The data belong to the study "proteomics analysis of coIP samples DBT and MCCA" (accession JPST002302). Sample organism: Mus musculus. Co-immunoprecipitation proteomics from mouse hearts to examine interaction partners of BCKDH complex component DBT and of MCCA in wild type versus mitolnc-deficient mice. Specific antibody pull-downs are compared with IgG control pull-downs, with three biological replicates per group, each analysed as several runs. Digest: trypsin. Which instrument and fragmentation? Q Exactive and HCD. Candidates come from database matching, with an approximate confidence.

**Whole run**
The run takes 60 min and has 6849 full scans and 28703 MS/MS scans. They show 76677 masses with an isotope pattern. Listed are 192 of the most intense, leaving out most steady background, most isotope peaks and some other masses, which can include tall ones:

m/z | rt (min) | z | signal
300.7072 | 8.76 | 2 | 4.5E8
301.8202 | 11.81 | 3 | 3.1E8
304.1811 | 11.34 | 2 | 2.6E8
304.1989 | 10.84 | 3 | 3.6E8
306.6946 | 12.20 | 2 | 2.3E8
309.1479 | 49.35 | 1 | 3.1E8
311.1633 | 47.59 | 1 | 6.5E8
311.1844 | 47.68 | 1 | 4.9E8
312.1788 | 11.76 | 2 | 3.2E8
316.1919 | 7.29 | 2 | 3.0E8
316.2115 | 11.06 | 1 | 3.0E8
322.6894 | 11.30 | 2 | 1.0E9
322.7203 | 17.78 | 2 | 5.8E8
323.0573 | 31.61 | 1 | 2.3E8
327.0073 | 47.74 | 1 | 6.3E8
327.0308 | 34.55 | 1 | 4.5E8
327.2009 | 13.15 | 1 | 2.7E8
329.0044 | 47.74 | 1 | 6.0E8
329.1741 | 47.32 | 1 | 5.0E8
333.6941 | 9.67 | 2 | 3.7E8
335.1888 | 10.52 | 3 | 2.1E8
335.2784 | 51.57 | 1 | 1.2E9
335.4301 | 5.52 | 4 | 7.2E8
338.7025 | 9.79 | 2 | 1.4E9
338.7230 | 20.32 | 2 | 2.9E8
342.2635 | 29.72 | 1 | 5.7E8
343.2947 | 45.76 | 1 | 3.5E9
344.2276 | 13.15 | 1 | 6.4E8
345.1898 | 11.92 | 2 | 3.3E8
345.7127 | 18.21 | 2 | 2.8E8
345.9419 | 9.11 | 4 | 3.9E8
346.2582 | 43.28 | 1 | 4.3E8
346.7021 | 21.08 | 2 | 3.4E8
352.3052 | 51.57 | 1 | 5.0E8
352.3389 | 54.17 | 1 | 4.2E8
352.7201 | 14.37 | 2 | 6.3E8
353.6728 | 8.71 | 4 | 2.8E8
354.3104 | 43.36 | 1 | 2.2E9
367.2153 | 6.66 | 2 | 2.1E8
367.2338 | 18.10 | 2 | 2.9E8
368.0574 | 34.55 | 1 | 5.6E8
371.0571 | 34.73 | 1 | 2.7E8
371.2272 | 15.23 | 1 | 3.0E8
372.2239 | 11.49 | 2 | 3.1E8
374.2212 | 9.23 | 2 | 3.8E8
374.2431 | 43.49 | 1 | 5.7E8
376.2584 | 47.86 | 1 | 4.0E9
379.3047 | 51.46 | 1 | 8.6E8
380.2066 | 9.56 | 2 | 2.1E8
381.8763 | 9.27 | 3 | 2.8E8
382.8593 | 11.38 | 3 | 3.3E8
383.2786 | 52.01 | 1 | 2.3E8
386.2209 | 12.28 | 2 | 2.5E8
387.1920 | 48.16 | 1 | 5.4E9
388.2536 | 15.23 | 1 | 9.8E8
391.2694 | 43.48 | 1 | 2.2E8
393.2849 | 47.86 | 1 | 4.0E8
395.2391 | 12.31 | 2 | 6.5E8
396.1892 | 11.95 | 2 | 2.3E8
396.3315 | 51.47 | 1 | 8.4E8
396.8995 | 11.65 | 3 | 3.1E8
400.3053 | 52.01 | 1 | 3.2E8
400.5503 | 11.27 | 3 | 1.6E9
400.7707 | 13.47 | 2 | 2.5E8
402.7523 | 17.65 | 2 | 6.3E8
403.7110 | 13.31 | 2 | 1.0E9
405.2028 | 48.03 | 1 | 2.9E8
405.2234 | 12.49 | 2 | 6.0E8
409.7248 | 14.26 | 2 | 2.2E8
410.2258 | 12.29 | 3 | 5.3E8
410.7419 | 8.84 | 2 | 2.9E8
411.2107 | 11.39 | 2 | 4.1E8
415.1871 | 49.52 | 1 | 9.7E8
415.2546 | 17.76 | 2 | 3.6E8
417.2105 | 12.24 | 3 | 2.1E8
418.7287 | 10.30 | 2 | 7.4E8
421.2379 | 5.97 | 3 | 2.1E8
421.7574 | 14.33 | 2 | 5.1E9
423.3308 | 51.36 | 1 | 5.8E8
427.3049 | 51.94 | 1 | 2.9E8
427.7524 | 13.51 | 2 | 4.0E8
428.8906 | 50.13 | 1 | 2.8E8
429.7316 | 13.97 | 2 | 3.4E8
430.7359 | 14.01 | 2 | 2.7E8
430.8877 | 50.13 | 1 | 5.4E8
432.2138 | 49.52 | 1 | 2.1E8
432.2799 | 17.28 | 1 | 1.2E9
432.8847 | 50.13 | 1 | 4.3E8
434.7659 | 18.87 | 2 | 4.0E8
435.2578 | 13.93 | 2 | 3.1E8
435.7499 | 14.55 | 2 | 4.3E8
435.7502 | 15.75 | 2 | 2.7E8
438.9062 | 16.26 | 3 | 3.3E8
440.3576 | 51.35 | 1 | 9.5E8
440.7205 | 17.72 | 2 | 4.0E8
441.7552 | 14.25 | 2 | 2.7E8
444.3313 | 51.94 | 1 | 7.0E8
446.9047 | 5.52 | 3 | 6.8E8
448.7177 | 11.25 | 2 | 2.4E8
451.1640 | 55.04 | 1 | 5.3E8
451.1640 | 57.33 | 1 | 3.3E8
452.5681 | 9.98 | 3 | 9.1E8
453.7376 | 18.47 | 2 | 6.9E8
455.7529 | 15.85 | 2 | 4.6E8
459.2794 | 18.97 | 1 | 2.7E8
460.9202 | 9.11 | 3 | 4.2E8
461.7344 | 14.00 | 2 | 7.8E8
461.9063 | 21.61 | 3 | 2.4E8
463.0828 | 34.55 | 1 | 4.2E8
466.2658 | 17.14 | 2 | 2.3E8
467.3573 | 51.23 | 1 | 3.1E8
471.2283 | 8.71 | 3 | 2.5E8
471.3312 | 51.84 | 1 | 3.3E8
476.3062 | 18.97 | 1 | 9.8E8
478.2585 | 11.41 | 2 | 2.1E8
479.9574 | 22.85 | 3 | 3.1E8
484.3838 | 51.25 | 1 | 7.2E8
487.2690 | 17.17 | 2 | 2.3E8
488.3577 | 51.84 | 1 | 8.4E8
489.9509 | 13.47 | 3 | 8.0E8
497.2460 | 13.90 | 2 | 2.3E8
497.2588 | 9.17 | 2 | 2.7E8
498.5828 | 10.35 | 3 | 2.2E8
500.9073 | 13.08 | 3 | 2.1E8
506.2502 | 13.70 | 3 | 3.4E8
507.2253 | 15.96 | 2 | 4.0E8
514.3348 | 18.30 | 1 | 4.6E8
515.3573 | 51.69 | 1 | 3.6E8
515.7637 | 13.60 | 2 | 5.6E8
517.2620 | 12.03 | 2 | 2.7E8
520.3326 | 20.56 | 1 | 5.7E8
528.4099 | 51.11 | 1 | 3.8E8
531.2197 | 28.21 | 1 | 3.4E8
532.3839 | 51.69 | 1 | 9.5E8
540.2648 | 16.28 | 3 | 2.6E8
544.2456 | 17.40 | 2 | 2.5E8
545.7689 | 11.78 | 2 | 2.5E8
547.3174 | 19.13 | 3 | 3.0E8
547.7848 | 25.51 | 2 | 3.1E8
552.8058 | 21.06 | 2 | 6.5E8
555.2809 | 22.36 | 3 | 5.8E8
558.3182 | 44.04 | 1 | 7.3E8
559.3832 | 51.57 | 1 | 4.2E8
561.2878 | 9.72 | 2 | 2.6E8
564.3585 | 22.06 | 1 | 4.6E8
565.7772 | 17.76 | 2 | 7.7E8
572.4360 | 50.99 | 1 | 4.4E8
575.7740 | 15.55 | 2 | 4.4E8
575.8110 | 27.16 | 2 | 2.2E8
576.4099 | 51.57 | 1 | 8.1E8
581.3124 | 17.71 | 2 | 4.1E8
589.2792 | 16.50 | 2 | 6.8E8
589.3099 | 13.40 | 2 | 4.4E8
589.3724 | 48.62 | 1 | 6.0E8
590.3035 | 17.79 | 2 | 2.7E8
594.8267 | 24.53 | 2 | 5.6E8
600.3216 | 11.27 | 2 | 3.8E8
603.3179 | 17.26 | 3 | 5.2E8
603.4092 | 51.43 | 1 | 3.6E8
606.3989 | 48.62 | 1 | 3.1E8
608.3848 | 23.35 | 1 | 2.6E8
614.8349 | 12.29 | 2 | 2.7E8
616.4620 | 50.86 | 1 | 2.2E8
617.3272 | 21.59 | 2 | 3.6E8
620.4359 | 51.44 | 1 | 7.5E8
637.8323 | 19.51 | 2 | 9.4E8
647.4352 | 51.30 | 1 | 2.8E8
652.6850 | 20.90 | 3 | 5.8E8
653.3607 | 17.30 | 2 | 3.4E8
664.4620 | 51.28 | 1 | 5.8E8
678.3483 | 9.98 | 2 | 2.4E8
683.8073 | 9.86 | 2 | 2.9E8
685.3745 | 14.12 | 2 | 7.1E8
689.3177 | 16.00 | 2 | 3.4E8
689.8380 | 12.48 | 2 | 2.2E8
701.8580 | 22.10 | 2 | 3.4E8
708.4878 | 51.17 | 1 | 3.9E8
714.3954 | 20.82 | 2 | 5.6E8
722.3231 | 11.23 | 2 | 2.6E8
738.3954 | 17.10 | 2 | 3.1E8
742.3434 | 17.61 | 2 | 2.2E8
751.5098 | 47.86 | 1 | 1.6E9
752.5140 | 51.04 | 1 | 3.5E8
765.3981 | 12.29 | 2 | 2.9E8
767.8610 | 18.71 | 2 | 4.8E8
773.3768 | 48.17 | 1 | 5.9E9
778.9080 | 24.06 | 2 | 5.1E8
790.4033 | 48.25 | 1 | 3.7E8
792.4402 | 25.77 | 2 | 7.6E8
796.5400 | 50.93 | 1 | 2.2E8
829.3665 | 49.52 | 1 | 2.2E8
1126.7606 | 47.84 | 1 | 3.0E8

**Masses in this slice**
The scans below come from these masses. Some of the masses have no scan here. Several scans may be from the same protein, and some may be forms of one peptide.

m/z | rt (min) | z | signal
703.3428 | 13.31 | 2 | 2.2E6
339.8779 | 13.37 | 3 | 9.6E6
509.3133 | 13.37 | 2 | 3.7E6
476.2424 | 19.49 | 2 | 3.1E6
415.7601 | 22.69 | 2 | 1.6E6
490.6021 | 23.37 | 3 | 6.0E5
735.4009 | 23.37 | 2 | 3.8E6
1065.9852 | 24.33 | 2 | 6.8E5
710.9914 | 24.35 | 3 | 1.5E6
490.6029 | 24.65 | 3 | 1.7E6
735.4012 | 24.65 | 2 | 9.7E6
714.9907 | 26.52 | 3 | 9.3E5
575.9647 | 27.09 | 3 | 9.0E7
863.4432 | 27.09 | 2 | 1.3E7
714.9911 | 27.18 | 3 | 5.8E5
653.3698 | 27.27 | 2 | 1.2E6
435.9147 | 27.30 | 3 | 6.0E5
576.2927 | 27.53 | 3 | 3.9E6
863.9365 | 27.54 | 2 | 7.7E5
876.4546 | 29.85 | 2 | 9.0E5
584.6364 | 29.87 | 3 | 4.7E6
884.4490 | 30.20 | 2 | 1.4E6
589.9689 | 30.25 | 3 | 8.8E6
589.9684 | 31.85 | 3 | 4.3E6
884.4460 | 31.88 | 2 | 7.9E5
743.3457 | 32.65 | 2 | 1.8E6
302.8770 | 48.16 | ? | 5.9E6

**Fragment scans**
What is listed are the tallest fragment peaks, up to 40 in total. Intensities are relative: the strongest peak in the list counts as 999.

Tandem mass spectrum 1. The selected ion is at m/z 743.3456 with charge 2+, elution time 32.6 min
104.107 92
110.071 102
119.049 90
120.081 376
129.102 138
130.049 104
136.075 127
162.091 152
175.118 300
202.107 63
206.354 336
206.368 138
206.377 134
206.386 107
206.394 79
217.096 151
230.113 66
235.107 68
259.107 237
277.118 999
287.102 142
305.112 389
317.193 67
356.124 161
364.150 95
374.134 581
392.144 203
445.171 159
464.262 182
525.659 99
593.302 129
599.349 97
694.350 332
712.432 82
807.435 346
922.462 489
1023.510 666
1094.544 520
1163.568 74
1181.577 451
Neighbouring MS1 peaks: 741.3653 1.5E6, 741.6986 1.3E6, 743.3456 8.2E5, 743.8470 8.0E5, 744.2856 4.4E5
Fragment assignments: 175.118 y1 +R; 317.193 y3 +AA; 464.262 y4 +F; 593.302 y5 +E; 694.350 y6 +T; 807.435 y7 +L; 922.462 y8 +D; 1023.510 y9 +T; 1094.544 y10 +A; 1181.577 y11 +S; 305.112 b2 +[Acetyl]-DF; 392.144 b3 +S; 1163.568 y11-H2O; 287.102 b2-H2O; 374.134 b3-H2O; 445.171 b4-H2O; 130.049 a1; 277.118 a2; 364.150 a3; 217.096 int. FS-H2O; 235.107 int. FS; 120.081 immonium F
First choice: [Acetyl]-DFSATDLTEFAAR - 80%

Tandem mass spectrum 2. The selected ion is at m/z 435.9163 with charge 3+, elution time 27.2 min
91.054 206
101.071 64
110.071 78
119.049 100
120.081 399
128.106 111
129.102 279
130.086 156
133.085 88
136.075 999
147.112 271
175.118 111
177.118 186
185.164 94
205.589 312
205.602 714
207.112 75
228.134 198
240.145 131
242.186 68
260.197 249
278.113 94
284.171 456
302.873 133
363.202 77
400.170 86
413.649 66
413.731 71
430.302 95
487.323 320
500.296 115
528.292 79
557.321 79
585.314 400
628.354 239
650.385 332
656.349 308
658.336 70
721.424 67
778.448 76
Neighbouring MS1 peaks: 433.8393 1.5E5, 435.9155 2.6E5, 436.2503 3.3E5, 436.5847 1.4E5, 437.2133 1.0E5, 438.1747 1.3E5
Fragment assignments: 147.112 y1 +K; 260.197 y2 +L; 430.302 y4 +GL; 487.323 y5 +G; 650.385 y6 +Y; 721.424 y7 +A; 778.448 y8 +G; 284.171 b2 +[Delta:H(2)C(2)]-RT; 528.292 b4 +PF; 585.314 b5 +G; 656.349 b6 +A; 129.102 y1-H2O; 130.086 y1-NH3; 242.186 y2-H2O; 500.296 a4; 557.321 a5; 628.354 a6; 228.134 int. GGL; 278.113 int. YGG; 120.081 immonium F; 136.075 immonium Y
First choice: [Delta:H(2)C(2)]-RTPFGAYGGLLK - 85%

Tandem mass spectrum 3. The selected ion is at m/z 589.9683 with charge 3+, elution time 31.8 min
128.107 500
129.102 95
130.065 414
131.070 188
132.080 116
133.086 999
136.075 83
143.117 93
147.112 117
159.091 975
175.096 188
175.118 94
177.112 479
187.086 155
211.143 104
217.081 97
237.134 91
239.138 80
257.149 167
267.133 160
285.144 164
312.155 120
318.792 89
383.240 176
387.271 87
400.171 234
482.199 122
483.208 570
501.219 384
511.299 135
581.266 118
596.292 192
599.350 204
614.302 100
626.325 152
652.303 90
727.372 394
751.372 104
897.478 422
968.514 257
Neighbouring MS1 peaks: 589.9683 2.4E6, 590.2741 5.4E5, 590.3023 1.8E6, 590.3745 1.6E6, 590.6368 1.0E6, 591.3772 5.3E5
Fragment assignments: 147.112 y1 +K; 383.240 y3 +HV; 511.299 y4 +Q; 626.325 y5 +D; 727.372 y6 +T; 897.478 y8 +GL; 968.514 y9 +A; 285.144 b2 +[Acetyl]-LE; 400.171 b3 +D; 501.219 b4 +T; 614.302 b5 +L; 129.102 y1-H2O; 267.133 b2-H2O; 483.208 b4-H2O; 596.292 b5-H2O; 128.107 a1; 257.149 a2; 217.081 int. DT; 237.134 int. HV; 482.199 int. TDQH; 159.091 immonium W
First choice: [Acetyl]-LEDTLWAGLTDQHVK - 90%

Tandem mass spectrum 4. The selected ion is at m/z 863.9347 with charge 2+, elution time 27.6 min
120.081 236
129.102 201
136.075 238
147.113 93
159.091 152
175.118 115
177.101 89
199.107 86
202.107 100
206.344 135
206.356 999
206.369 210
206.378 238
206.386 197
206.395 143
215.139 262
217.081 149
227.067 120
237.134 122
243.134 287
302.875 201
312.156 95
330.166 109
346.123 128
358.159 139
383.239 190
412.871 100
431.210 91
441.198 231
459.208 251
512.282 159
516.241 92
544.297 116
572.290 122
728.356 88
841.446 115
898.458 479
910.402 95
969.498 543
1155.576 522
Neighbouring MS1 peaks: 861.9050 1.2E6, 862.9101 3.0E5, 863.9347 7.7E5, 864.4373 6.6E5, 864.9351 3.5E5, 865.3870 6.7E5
Fragment assignments: 147.113 y1 +K; 383.239 y3 +HV; 512.282 y4 +Q[Deamidated]; 728.356 y6 +TD; 841.446 y7 +L; 898.458 y8 +G; 969.498 y9 +A; 1155.576 y10 +W; 243.134 b2 +LE; 358.159 b3 +D; 459.208 b4 +T; 572.290 b5 +L; 129.102 y1-H2O; 441.198 b4-H2O; 215.139 a2; 330.166 a3; 431.210 a4; 544.297 a5; 217.081 int. DT; 237.134 int. HV; 346.123 int. EDT; 516.241 int. DTLW; 159.091 immonium W
First choice: LEDTLWAGLTDQ[Deamidated]HVK - 99%

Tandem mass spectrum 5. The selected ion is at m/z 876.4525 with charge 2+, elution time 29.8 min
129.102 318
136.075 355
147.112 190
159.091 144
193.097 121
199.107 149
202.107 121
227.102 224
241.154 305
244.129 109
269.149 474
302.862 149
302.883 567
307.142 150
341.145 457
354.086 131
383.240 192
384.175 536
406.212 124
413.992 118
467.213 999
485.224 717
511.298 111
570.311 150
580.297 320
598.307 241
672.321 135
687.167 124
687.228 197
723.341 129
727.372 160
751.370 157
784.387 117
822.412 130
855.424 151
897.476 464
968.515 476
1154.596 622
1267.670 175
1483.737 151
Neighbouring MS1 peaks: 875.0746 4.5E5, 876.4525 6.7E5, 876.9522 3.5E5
Against scan 3, this peptide measures about 15.99 Da lighter. The peaks in common include scan 3's y1, y3, y4, y6, y8 and y9. Shifted by that mass: that scan's b2 to 269.149, b3 to 384.175, b4 to 485.224, b5 to 598.307.
Fragment assignments: 147.112 y1 +K; 383.240 y3 +HV; 511.298 y4 +Q; 727.372 y6 +TD; 897.476 y8 +GL; 968.515 y9 +A; 1154.596 y10 +W; 1267.670 y11 +L; 269.149 b2 +[Delta:H(2)C(2)]-LE; 384.175 b3 +D; 485.224 b4 +T; 598.307 b5 +L; 784.387 b6 +W; 855.424 b7 +A; 129.102 y1-H2O; 467.213 b4-H2O; 580.297 b5-H2O; 241.154 a2; 570.311 a5; 159.091 immonium W
First choice: [Delta:H(2)C(2)]-LEDTLWAGLTDQHVK - 85%

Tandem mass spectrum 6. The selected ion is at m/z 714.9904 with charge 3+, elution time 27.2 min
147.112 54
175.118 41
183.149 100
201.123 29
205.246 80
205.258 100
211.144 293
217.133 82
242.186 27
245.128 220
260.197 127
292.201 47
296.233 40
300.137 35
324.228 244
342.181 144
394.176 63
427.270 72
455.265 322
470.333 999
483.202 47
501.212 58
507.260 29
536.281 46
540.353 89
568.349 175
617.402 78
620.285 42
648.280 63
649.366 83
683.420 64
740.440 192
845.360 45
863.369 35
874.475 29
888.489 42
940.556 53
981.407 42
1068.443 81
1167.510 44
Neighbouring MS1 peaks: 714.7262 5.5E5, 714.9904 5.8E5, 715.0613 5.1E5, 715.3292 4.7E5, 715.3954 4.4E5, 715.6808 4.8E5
Fragment assignments: 147.112 y1 +K; 394.176 y3 +C[Carbamidomethyl]S; 507.260 y4 +I; 981.407 y8; 1068.443 y9 +S; 1167.510 y10 +V; 300.137 b2 +[Delta:H(2)C(2)]-LC[Carbamidomethyl]; 501.212 b5 +GSG; 648.280 b6 +F; 863.369 b8 +QS; 245.128 y4-H2O 2+; 483.202 b5-H2O; 845.360 b8-H2O; 620.285 a6
First choice: [Delta:H(2)C(2)]-LC[Carbamidomethyl]GSGFQSIVSGC[Carbamidomethyl]QEIC[Carbamidomethyl]SK - 90%

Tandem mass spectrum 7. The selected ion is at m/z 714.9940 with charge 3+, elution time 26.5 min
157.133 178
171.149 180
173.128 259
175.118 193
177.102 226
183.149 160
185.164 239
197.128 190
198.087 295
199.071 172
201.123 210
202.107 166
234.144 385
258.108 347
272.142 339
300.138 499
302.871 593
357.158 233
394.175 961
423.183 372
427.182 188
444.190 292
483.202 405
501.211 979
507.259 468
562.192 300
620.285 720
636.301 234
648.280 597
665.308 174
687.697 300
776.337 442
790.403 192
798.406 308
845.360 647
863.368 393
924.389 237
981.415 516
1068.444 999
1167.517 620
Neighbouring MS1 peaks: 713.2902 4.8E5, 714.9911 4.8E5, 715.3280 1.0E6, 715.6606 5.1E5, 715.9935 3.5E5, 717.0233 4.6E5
The same precursor as scan 6. Recurring here: scan 6's b5, b6, b8, y3, y4, y8, y9 and y10.
Fragment assignments: 234.144 y2 +SK; 394.175 y3 +C[Carbamidomethyl]; 507.259 y4 +I; 636.301 y5 +E; 924.389 y7 +C[Carbamidomethyl]Q; 981.415 y8 +G; 1068.444 y9 +S; 1167.517 y10 +V; 300.138 b2 +[Delta:H(2)C(2)]-LC[Carbamidomethyl]; 357.158 b3 +G; 444.190 b4 +S; 501.211 b5 +G; 648.280 b6 +F; 776.337 b7 +Q; 863.368 b8 +S; 483.202 b5-H2O; 845.360 b8-H2O; 272.142 a2; 620.285 a6; 173.128 int. SI-CO; 201.123 int. SI; 258.108 int. QE
First choice: [Delta:H(2)C(2)]-LC[Carbamidomethyl]GSGFQSIVSGC[Carbamidomethyl]QEIC[Carbamidomethyl]SK - 90%

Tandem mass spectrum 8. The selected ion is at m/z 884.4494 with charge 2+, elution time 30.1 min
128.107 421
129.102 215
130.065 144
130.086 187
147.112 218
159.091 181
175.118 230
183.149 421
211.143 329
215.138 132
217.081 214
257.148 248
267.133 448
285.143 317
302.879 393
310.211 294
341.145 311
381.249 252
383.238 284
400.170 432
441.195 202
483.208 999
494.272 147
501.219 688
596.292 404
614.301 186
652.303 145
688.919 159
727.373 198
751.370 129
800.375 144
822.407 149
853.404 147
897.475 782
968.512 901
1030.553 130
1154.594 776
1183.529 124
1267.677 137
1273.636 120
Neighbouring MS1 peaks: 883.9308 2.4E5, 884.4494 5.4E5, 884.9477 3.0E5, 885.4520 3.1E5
Same neutral mass as scan 3, in a different charge state, but 2 min earlier. Shared peaks include that scan's b3, b4, b5, y1, y3, y6, y8 and y9.
Fragment assignments: 147.112 y1 +K; 383.238 y3 +HV; 727.373 y6 +TDQ; 897.475 y8 +GL; 968.512 y9 +A; 1154.594 y10 +W; 1267.677 y11 +L; 285.143 b2 +[Acetyl]-LE; 400.170 b3 +D; 501.219 b4 +T; 614.301 b5 +L; 800.375 b6 +W; 129.102 y1-H2O; 130.086 y1-NH3; 494.272 y4-NH3; 267.133 b2-H2O; 483.208 b4-H2O; 596.292 b5-H2O; 853.404 b7-H2O; 128.107 a1; 257.148 a2; 215.138 int. TL; 217.081 int. DT; 159.091 immonium W
First choice: [Acetyl]-LEDTLWAGLTDQHVK - 90%

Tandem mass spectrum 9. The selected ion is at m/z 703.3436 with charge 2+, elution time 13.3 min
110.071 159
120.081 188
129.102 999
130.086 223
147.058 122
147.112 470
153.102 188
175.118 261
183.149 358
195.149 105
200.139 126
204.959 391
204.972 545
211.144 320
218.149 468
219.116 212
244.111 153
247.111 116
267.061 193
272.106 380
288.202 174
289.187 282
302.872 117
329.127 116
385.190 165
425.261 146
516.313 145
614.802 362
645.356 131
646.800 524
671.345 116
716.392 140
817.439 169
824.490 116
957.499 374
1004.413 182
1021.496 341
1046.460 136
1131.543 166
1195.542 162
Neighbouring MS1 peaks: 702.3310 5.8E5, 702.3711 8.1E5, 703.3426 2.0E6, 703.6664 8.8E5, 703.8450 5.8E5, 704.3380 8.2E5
Fragment assignments: none
First choice: unidentified

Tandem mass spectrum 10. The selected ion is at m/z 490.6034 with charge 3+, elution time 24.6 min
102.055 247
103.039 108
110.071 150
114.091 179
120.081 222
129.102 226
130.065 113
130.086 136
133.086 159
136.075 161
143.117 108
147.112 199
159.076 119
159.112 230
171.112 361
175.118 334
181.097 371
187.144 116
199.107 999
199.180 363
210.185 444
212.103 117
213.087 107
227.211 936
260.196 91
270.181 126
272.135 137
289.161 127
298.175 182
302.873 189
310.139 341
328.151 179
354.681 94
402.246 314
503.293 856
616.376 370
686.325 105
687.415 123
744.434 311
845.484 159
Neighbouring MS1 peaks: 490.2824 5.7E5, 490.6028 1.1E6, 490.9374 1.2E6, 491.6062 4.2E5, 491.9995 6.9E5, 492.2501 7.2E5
Fragment assignments: 175.118 y1 +R; 289.161 y2 +N; 402.246 y3 +L; 503.293 y4 +T; 616.376 y5 +L; 687.415 y6 +A; 744.434 y7 +G; 845.484 y8 +T; 199.107 b2 +[Acetyl]-VG; 298.175 b3 +V; 272.135 y2-NH3; 181.097 b2-H2O; 114.091 a1; 171.112 a2; 270.181 a3; 159.076 int. TG; 310.139 int. PTE-H2O; 328.151 int. PTE; 102.055 immonium E
First choice: [Acetyl]-VGVPTETGALTLNR - 85%

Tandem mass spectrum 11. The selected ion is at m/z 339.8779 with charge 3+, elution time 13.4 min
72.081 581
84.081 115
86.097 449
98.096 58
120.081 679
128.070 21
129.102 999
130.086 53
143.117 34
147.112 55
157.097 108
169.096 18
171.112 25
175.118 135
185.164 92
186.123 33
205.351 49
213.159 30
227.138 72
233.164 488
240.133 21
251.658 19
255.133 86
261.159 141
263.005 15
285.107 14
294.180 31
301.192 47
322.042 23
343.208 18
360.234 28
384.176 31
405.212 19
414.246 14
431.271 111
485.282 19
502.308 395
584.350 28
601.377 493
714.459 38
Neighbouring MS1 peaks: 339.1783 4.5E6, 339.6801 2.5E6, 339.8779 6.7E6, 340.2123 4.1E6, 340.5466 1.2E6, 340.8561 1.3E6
Fragment assignments: 175.118 y1 +R; 360.234 y2 +K[Carbamidomethyl]; 431.271 y3 +A; 502.308 y4 +A; 251.658 y4 2+; 601.377 y5 +V; 301.192 y5 2+; 714.459 y6 +I; 157.097 b2 +GV; 343.208 y2-NH3; 414.246 y3-NH3; 485.282 y4-NH3; 584.350 y5-NH3; 129.102 a2; 143.117 int. VA-CO; 171.112 int. VA; 185.164 int. IV-CO; 213.159 int. IV; 233.164 int. FI-CO; 261.159 int. FI; 72.081 immonium V; 86.097 immonium L/I; 120.081 immonium F
First choice: GVFIVAAK[Carbamidomethyl]R - 90%

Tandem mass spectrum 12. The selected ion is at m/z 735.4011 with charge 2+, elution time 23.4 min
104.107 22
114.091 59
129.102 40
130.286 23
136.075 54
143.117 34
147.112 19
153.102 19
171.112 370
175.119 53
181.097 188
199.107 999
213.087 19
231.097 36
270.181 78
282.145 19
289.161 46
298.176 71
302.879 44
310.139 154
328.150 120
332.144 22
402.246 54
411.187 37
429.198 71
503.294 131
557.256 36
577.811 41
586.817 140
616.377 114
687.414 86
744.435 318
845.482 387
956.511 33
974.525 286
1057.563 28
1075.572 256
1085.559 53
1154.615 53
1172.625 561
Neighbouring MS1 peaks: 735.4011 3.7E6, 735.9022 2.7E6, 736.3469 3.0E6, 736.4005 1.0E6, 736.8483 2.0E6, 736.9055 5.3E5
Same neutral mass as scan 10, at another charge. Recurring here: that scan's y1, y2, y3, y4, y5, y6, y7 and y8.
Fragment assignments: 175.119 y1 +R; 289.161 y2 +N; 402.246 y3 +L; 503.294 y4 +T; 616.377 y5 +L; 687.414 y6 +A; 744.435 y7 +G; 845.482 y8 +T; 974.525 y9 +E; 1075.572 y10 +T; 1172.625 y11 +P; 586.817 y11 2+; 199.107 b2 +[Acetyl]-VG; 298.176 b3 +V; 956.511 y9-H2O; 1057.563 y10-H2O; 1154.615 y11-H2O; 577.811 y11-H2O 2+; 181.097 b2-H2O; 114.091 a1; 171.112 a2; 270.181 a3; 213.087 int. TE-H2O; 231.097 int. TE; 310.139 int. PTE-H2O; 328.150 int. PTE; 332.144 int. TET; 429.198 int. PTET; 557.256 int. PTETGA
First choice: [Acetyl]-VGVPTETGALTLNR - 85%

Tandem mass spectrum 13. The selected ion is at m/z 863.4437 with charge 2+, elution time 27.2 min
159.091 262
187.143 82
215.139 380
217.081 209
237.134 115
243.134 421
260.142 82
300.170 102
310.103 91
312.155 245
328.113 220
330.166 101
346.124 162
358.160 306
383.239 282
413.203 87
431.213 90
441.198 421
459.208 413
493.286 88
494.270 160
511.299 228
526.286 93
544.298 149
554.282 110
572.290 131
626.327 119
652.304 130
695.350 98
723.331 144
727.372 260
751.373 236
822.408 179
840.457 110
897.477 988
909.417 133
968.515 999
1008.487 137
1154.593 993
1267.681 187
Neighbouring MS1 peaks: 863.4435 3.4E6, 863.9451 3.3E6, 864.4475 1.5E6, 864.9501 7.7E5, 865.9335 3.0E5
Relative to scan 4, this peptide measures about 0.98 Da lighter. Recurring here: scan 4's b2, b3, b4, b5 and y3. Shifted by that mass: scan 4's y4 to 511.299, y6 to 727.372, y7 to 840.457, y8 to 897.477, y9 to 968.515.
Fragment assignments: 383.239 y3 +HVK; 511.299 y4 +Q; 626.327 y5 +D; 727.372 y6 +T; 840.457 y7 +L; 897.477 y8 +G; 968.515 y9 +A; 1154.593 y10 +W; 1267.681 y11 +L; 243.134 b2 +LE; 358.160 b3 +D; 459.208 b4 +T; 572.290 b5 +L; 493.286 y4-H2O; 494.270 y4-NH3; 441.198 b4-H2O; 554.282 b5-H2O; 215.139 a2; 330.166 a3; 431.213 a4; 544.298 a5; 217.081 int. DT; 237.134 int. HV; 300.170 int. LW; 328.113 int. EDT-H2O; 346.124 int. EDT; 159.091 immonium W
First choice: LEDTLWAGLTDQHVK - 99%

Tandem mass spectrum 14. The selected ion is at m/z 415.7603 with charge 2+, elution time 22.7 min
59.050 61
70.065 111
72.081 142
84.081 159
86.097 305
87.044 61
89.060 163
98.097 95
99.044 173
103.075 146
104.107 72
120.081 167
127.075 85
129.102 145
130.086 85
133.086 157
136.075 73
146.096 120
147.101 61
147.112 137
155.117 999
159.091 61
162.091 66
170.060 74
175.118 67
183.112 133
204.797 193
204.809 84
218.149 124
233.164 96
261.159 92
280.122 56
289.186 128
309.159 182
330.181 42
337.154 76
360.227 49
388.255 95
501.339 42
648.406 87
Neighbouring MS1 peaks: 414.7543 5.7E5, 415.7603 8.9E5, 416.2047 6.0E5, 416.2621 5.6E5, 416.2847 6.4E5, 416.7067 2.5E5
Fragment assignments: 147.112 y1 +K; 218.149 y2 +A; 289.186 y3 +A; 388.255 y4 +V; 501.339 y5 +I; 648.406 y6 +F; 183.112 b2 +[Delta:H(2)C(2)]-GV; 330.181 b3 +F; 129.102 y1-H2O; 130.086 y1-NH3; 155.117 a2; 233.164 int. FI-CO; 261.159 int. FI; 360.227 int. VFI; 72.081 immonium V; 84.081 immonium K-NH3; 86.097 immonium L/I; 120.081 immonium F
First choice: [Delta:H(2)C(2)]-GVFIVAAK - 85%

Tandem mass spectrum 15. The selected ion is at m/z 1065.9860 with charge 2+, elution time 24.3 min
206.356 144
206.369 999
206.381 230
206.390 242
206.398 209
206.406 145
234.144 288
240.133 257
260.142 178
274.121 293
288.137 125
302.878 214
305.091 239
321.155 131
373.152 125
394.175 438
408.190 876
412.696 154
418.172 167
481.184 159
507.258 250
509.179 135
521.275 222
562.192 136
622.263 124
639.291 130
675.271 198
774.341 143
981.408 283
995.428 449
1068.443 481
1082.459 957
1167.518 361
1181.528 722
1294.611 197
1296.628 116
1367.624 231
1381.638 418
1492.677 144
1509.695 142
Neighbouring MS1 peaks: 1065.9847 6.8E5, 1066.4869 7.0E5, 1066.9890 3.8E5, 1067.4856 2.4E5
Fragment assignments: 234.144 y2 +SK; 408.190 y3 +C[Propionamide]; 521.275 y4 +I; 995.428 y8; 1082.459 y9 +S; 1181.528 y10 +V; 1294.611 y11 +I; 1381.638 y12 +S; 1509.695 y13 +Q; 274.121 b2 +LC[Carbamidomethyl]; 418.172 b4 +GS; 622.263 b6 +GF; 639.291 y11-NH3 2+; 1492.677 y13-NH3; 260.142 int. IC[Propionamide]-CO; 288.137 int. IC[Propionamide]; 305.091 int. C[Carbamidomethyl]GS
First choice: LC[Carbamidomethyl]GSGFQSIVSGC[Carbamidomethyl]QEIC[Propionamide]SK - 90%

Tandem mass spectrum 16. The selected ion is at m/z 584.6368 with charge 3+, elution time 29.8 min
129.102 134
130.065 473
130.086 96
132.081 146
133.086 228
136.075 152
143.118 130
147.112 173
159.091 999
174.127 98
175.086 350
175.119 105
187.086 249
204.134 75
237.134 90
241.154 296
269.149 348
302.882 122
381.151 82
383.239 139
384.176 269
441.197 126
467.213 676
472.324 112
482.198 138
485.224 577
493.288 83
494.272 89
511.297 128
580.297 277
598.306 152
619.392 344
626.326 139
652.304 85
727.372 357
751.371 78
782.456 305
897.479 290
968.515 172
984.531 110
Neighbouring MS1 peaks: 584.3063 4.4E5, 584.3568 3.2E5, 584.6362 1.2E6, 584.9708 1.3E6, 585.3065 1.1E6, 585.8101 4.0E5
The same neutral mass as scan 5, at another charge and at about the same time. Shared peaks include scan 5's b4, b5, y1, y3, y4, y6, y8 and y9.
Fragment assignments: 147.112 y1 +K; 383.239 y3 +HV; 511.297 y4 +Q; 626.326 y5 +D; 727.372 y6 +T; 897.479 y8 +GL; 968.515 y9 +A; 269.149 b2 +[Delta:H(2)C(2)]-LE; 384.176 b3 +D; 485.224 b4 +T; 598.306 b5 +L; 129.102 y1-H2O; 130.086 y1-NH3; 493.288 y4-H2O; 494.272 y4-NH3; 467.213 b4-H2O; 580.297 b5-H2O; 241.154 a2; 237.134 int. HV; 381.151 int. DQH; 482.198 int. TDQH; 159.091 immonium W
First choice: [Delta:H(2)C(2)]-LEDTLWAGLTDQHVK - 90%

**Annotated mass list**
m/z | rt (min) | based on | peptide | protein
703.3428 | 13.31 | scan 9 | no label | -
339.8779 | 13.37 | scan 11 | GVFIVAAK[Carbamidomethyl]R | Acaa2
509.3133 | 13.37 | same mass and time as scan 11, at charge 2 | GVFIVAAK[Carbamidomethyl]R | Acaa2
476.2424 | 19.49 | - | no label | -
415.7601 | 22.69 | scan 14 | [Delta:H(2)C(2)]-GVFIVAAK | Acaa2
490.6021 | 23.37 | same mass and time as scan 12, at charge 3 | [Acetyl]-VGVPTETGALTLNR | Acaa2
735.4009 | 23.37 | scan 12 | [Acetyl]-VGVPTETGALTLNR | Acaa2
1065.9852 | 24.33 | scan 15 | LC[Carbamidomethyl]GSGFQSIVSGC[Carbamidomethyl]QEIC[Propionamide]SK | Acaa2
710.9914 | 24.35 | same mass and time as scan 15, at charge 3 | LC[Carbamidomethyl]GSGFQSIVSGC[Carbamidomethyl]QEIC[Propionamide]SK | Acaa2
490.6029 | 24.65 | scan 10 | [Acetyl]-VGVPTETGALTLNR | Acaa2
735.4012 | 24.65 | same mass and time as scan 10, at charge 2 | [Acetyl]-VGVPTETGALTLNR | Acaa2
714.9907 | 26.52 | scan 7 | [Delta:H(2)C(2)]-LC[Carbamidomethyl]GSGFQSIVSGC[Carbamidomethyl]QEIC[Carbamidomethyl]SK | Acaa2
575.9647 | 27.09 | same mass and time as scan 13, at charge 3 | LEDTLWAGLTDQHVK | Acaa2
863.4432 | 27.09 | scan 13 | LEDTLWAGLTDQHVK | Acaa2
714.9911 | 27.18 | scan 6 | [Delta:H(2)C(2)]-LC[Carbamidomethyl]GSGFQSIVSGC[Carbamidomethyl]QEIC[Carbamidomethyl]SK | Acaa2
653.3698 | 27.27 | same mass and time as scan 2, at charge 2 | [Delta:H(2)C(2)]-RTPFGAYGGLLK | Acaa2
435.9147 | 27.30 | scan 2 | [Delta:H(2)C(2)]-RTPFGAYGGLLK | Acaa2
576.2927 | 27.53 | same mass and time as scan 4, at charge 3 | LEDTLWAGLTDQ[Deamidated]HVK | Acaa2
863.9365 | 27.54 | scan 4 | LEDTLWAGLTDQ[Deamidated]HVK | Acaa2
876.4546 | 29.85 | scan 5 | [Delta:H(2)C(2)]-LEDTLWAGLTDQHVK | Acaa2
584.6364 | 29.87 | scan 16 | [Delta:H(2)C(2)]-LEDTLWAGLTDQHVK | Acaa2
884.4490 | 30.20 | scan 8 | [Acetyl]-LEDTLWAGLTDQHVK | Acaa2
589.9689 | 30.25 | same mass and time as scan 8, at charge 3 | [Acetyl]-LEDTLWAGLTDQHVK | Acaa2
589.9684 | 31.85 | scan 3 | [Acetyl]-LEDTLWAGLTDQHVK | Acaa2
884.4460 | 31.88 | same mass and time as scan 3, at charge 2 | [Acetyl]-LEDTLWAGLTDQHVK | Acaa2
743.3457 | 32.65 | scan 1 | [Acetyl]-DFSATDLTEFAAR (uncertain) | Acaa2, if the peptide is right
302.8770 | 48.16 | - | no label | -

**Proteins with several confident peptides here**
- Scans 2, 3, 4, 5, 6, 7, 8, 10, 11, 12, 13, 14, 15 and 16: 6 peptides of 3-ketoacyl-CoA thiolase, mitochondrial (Acaa2, Q8BWT1). These scans cover residues 6-25, 77-109 and 144-158 of its 397 residues. Scan 1 may belong here too.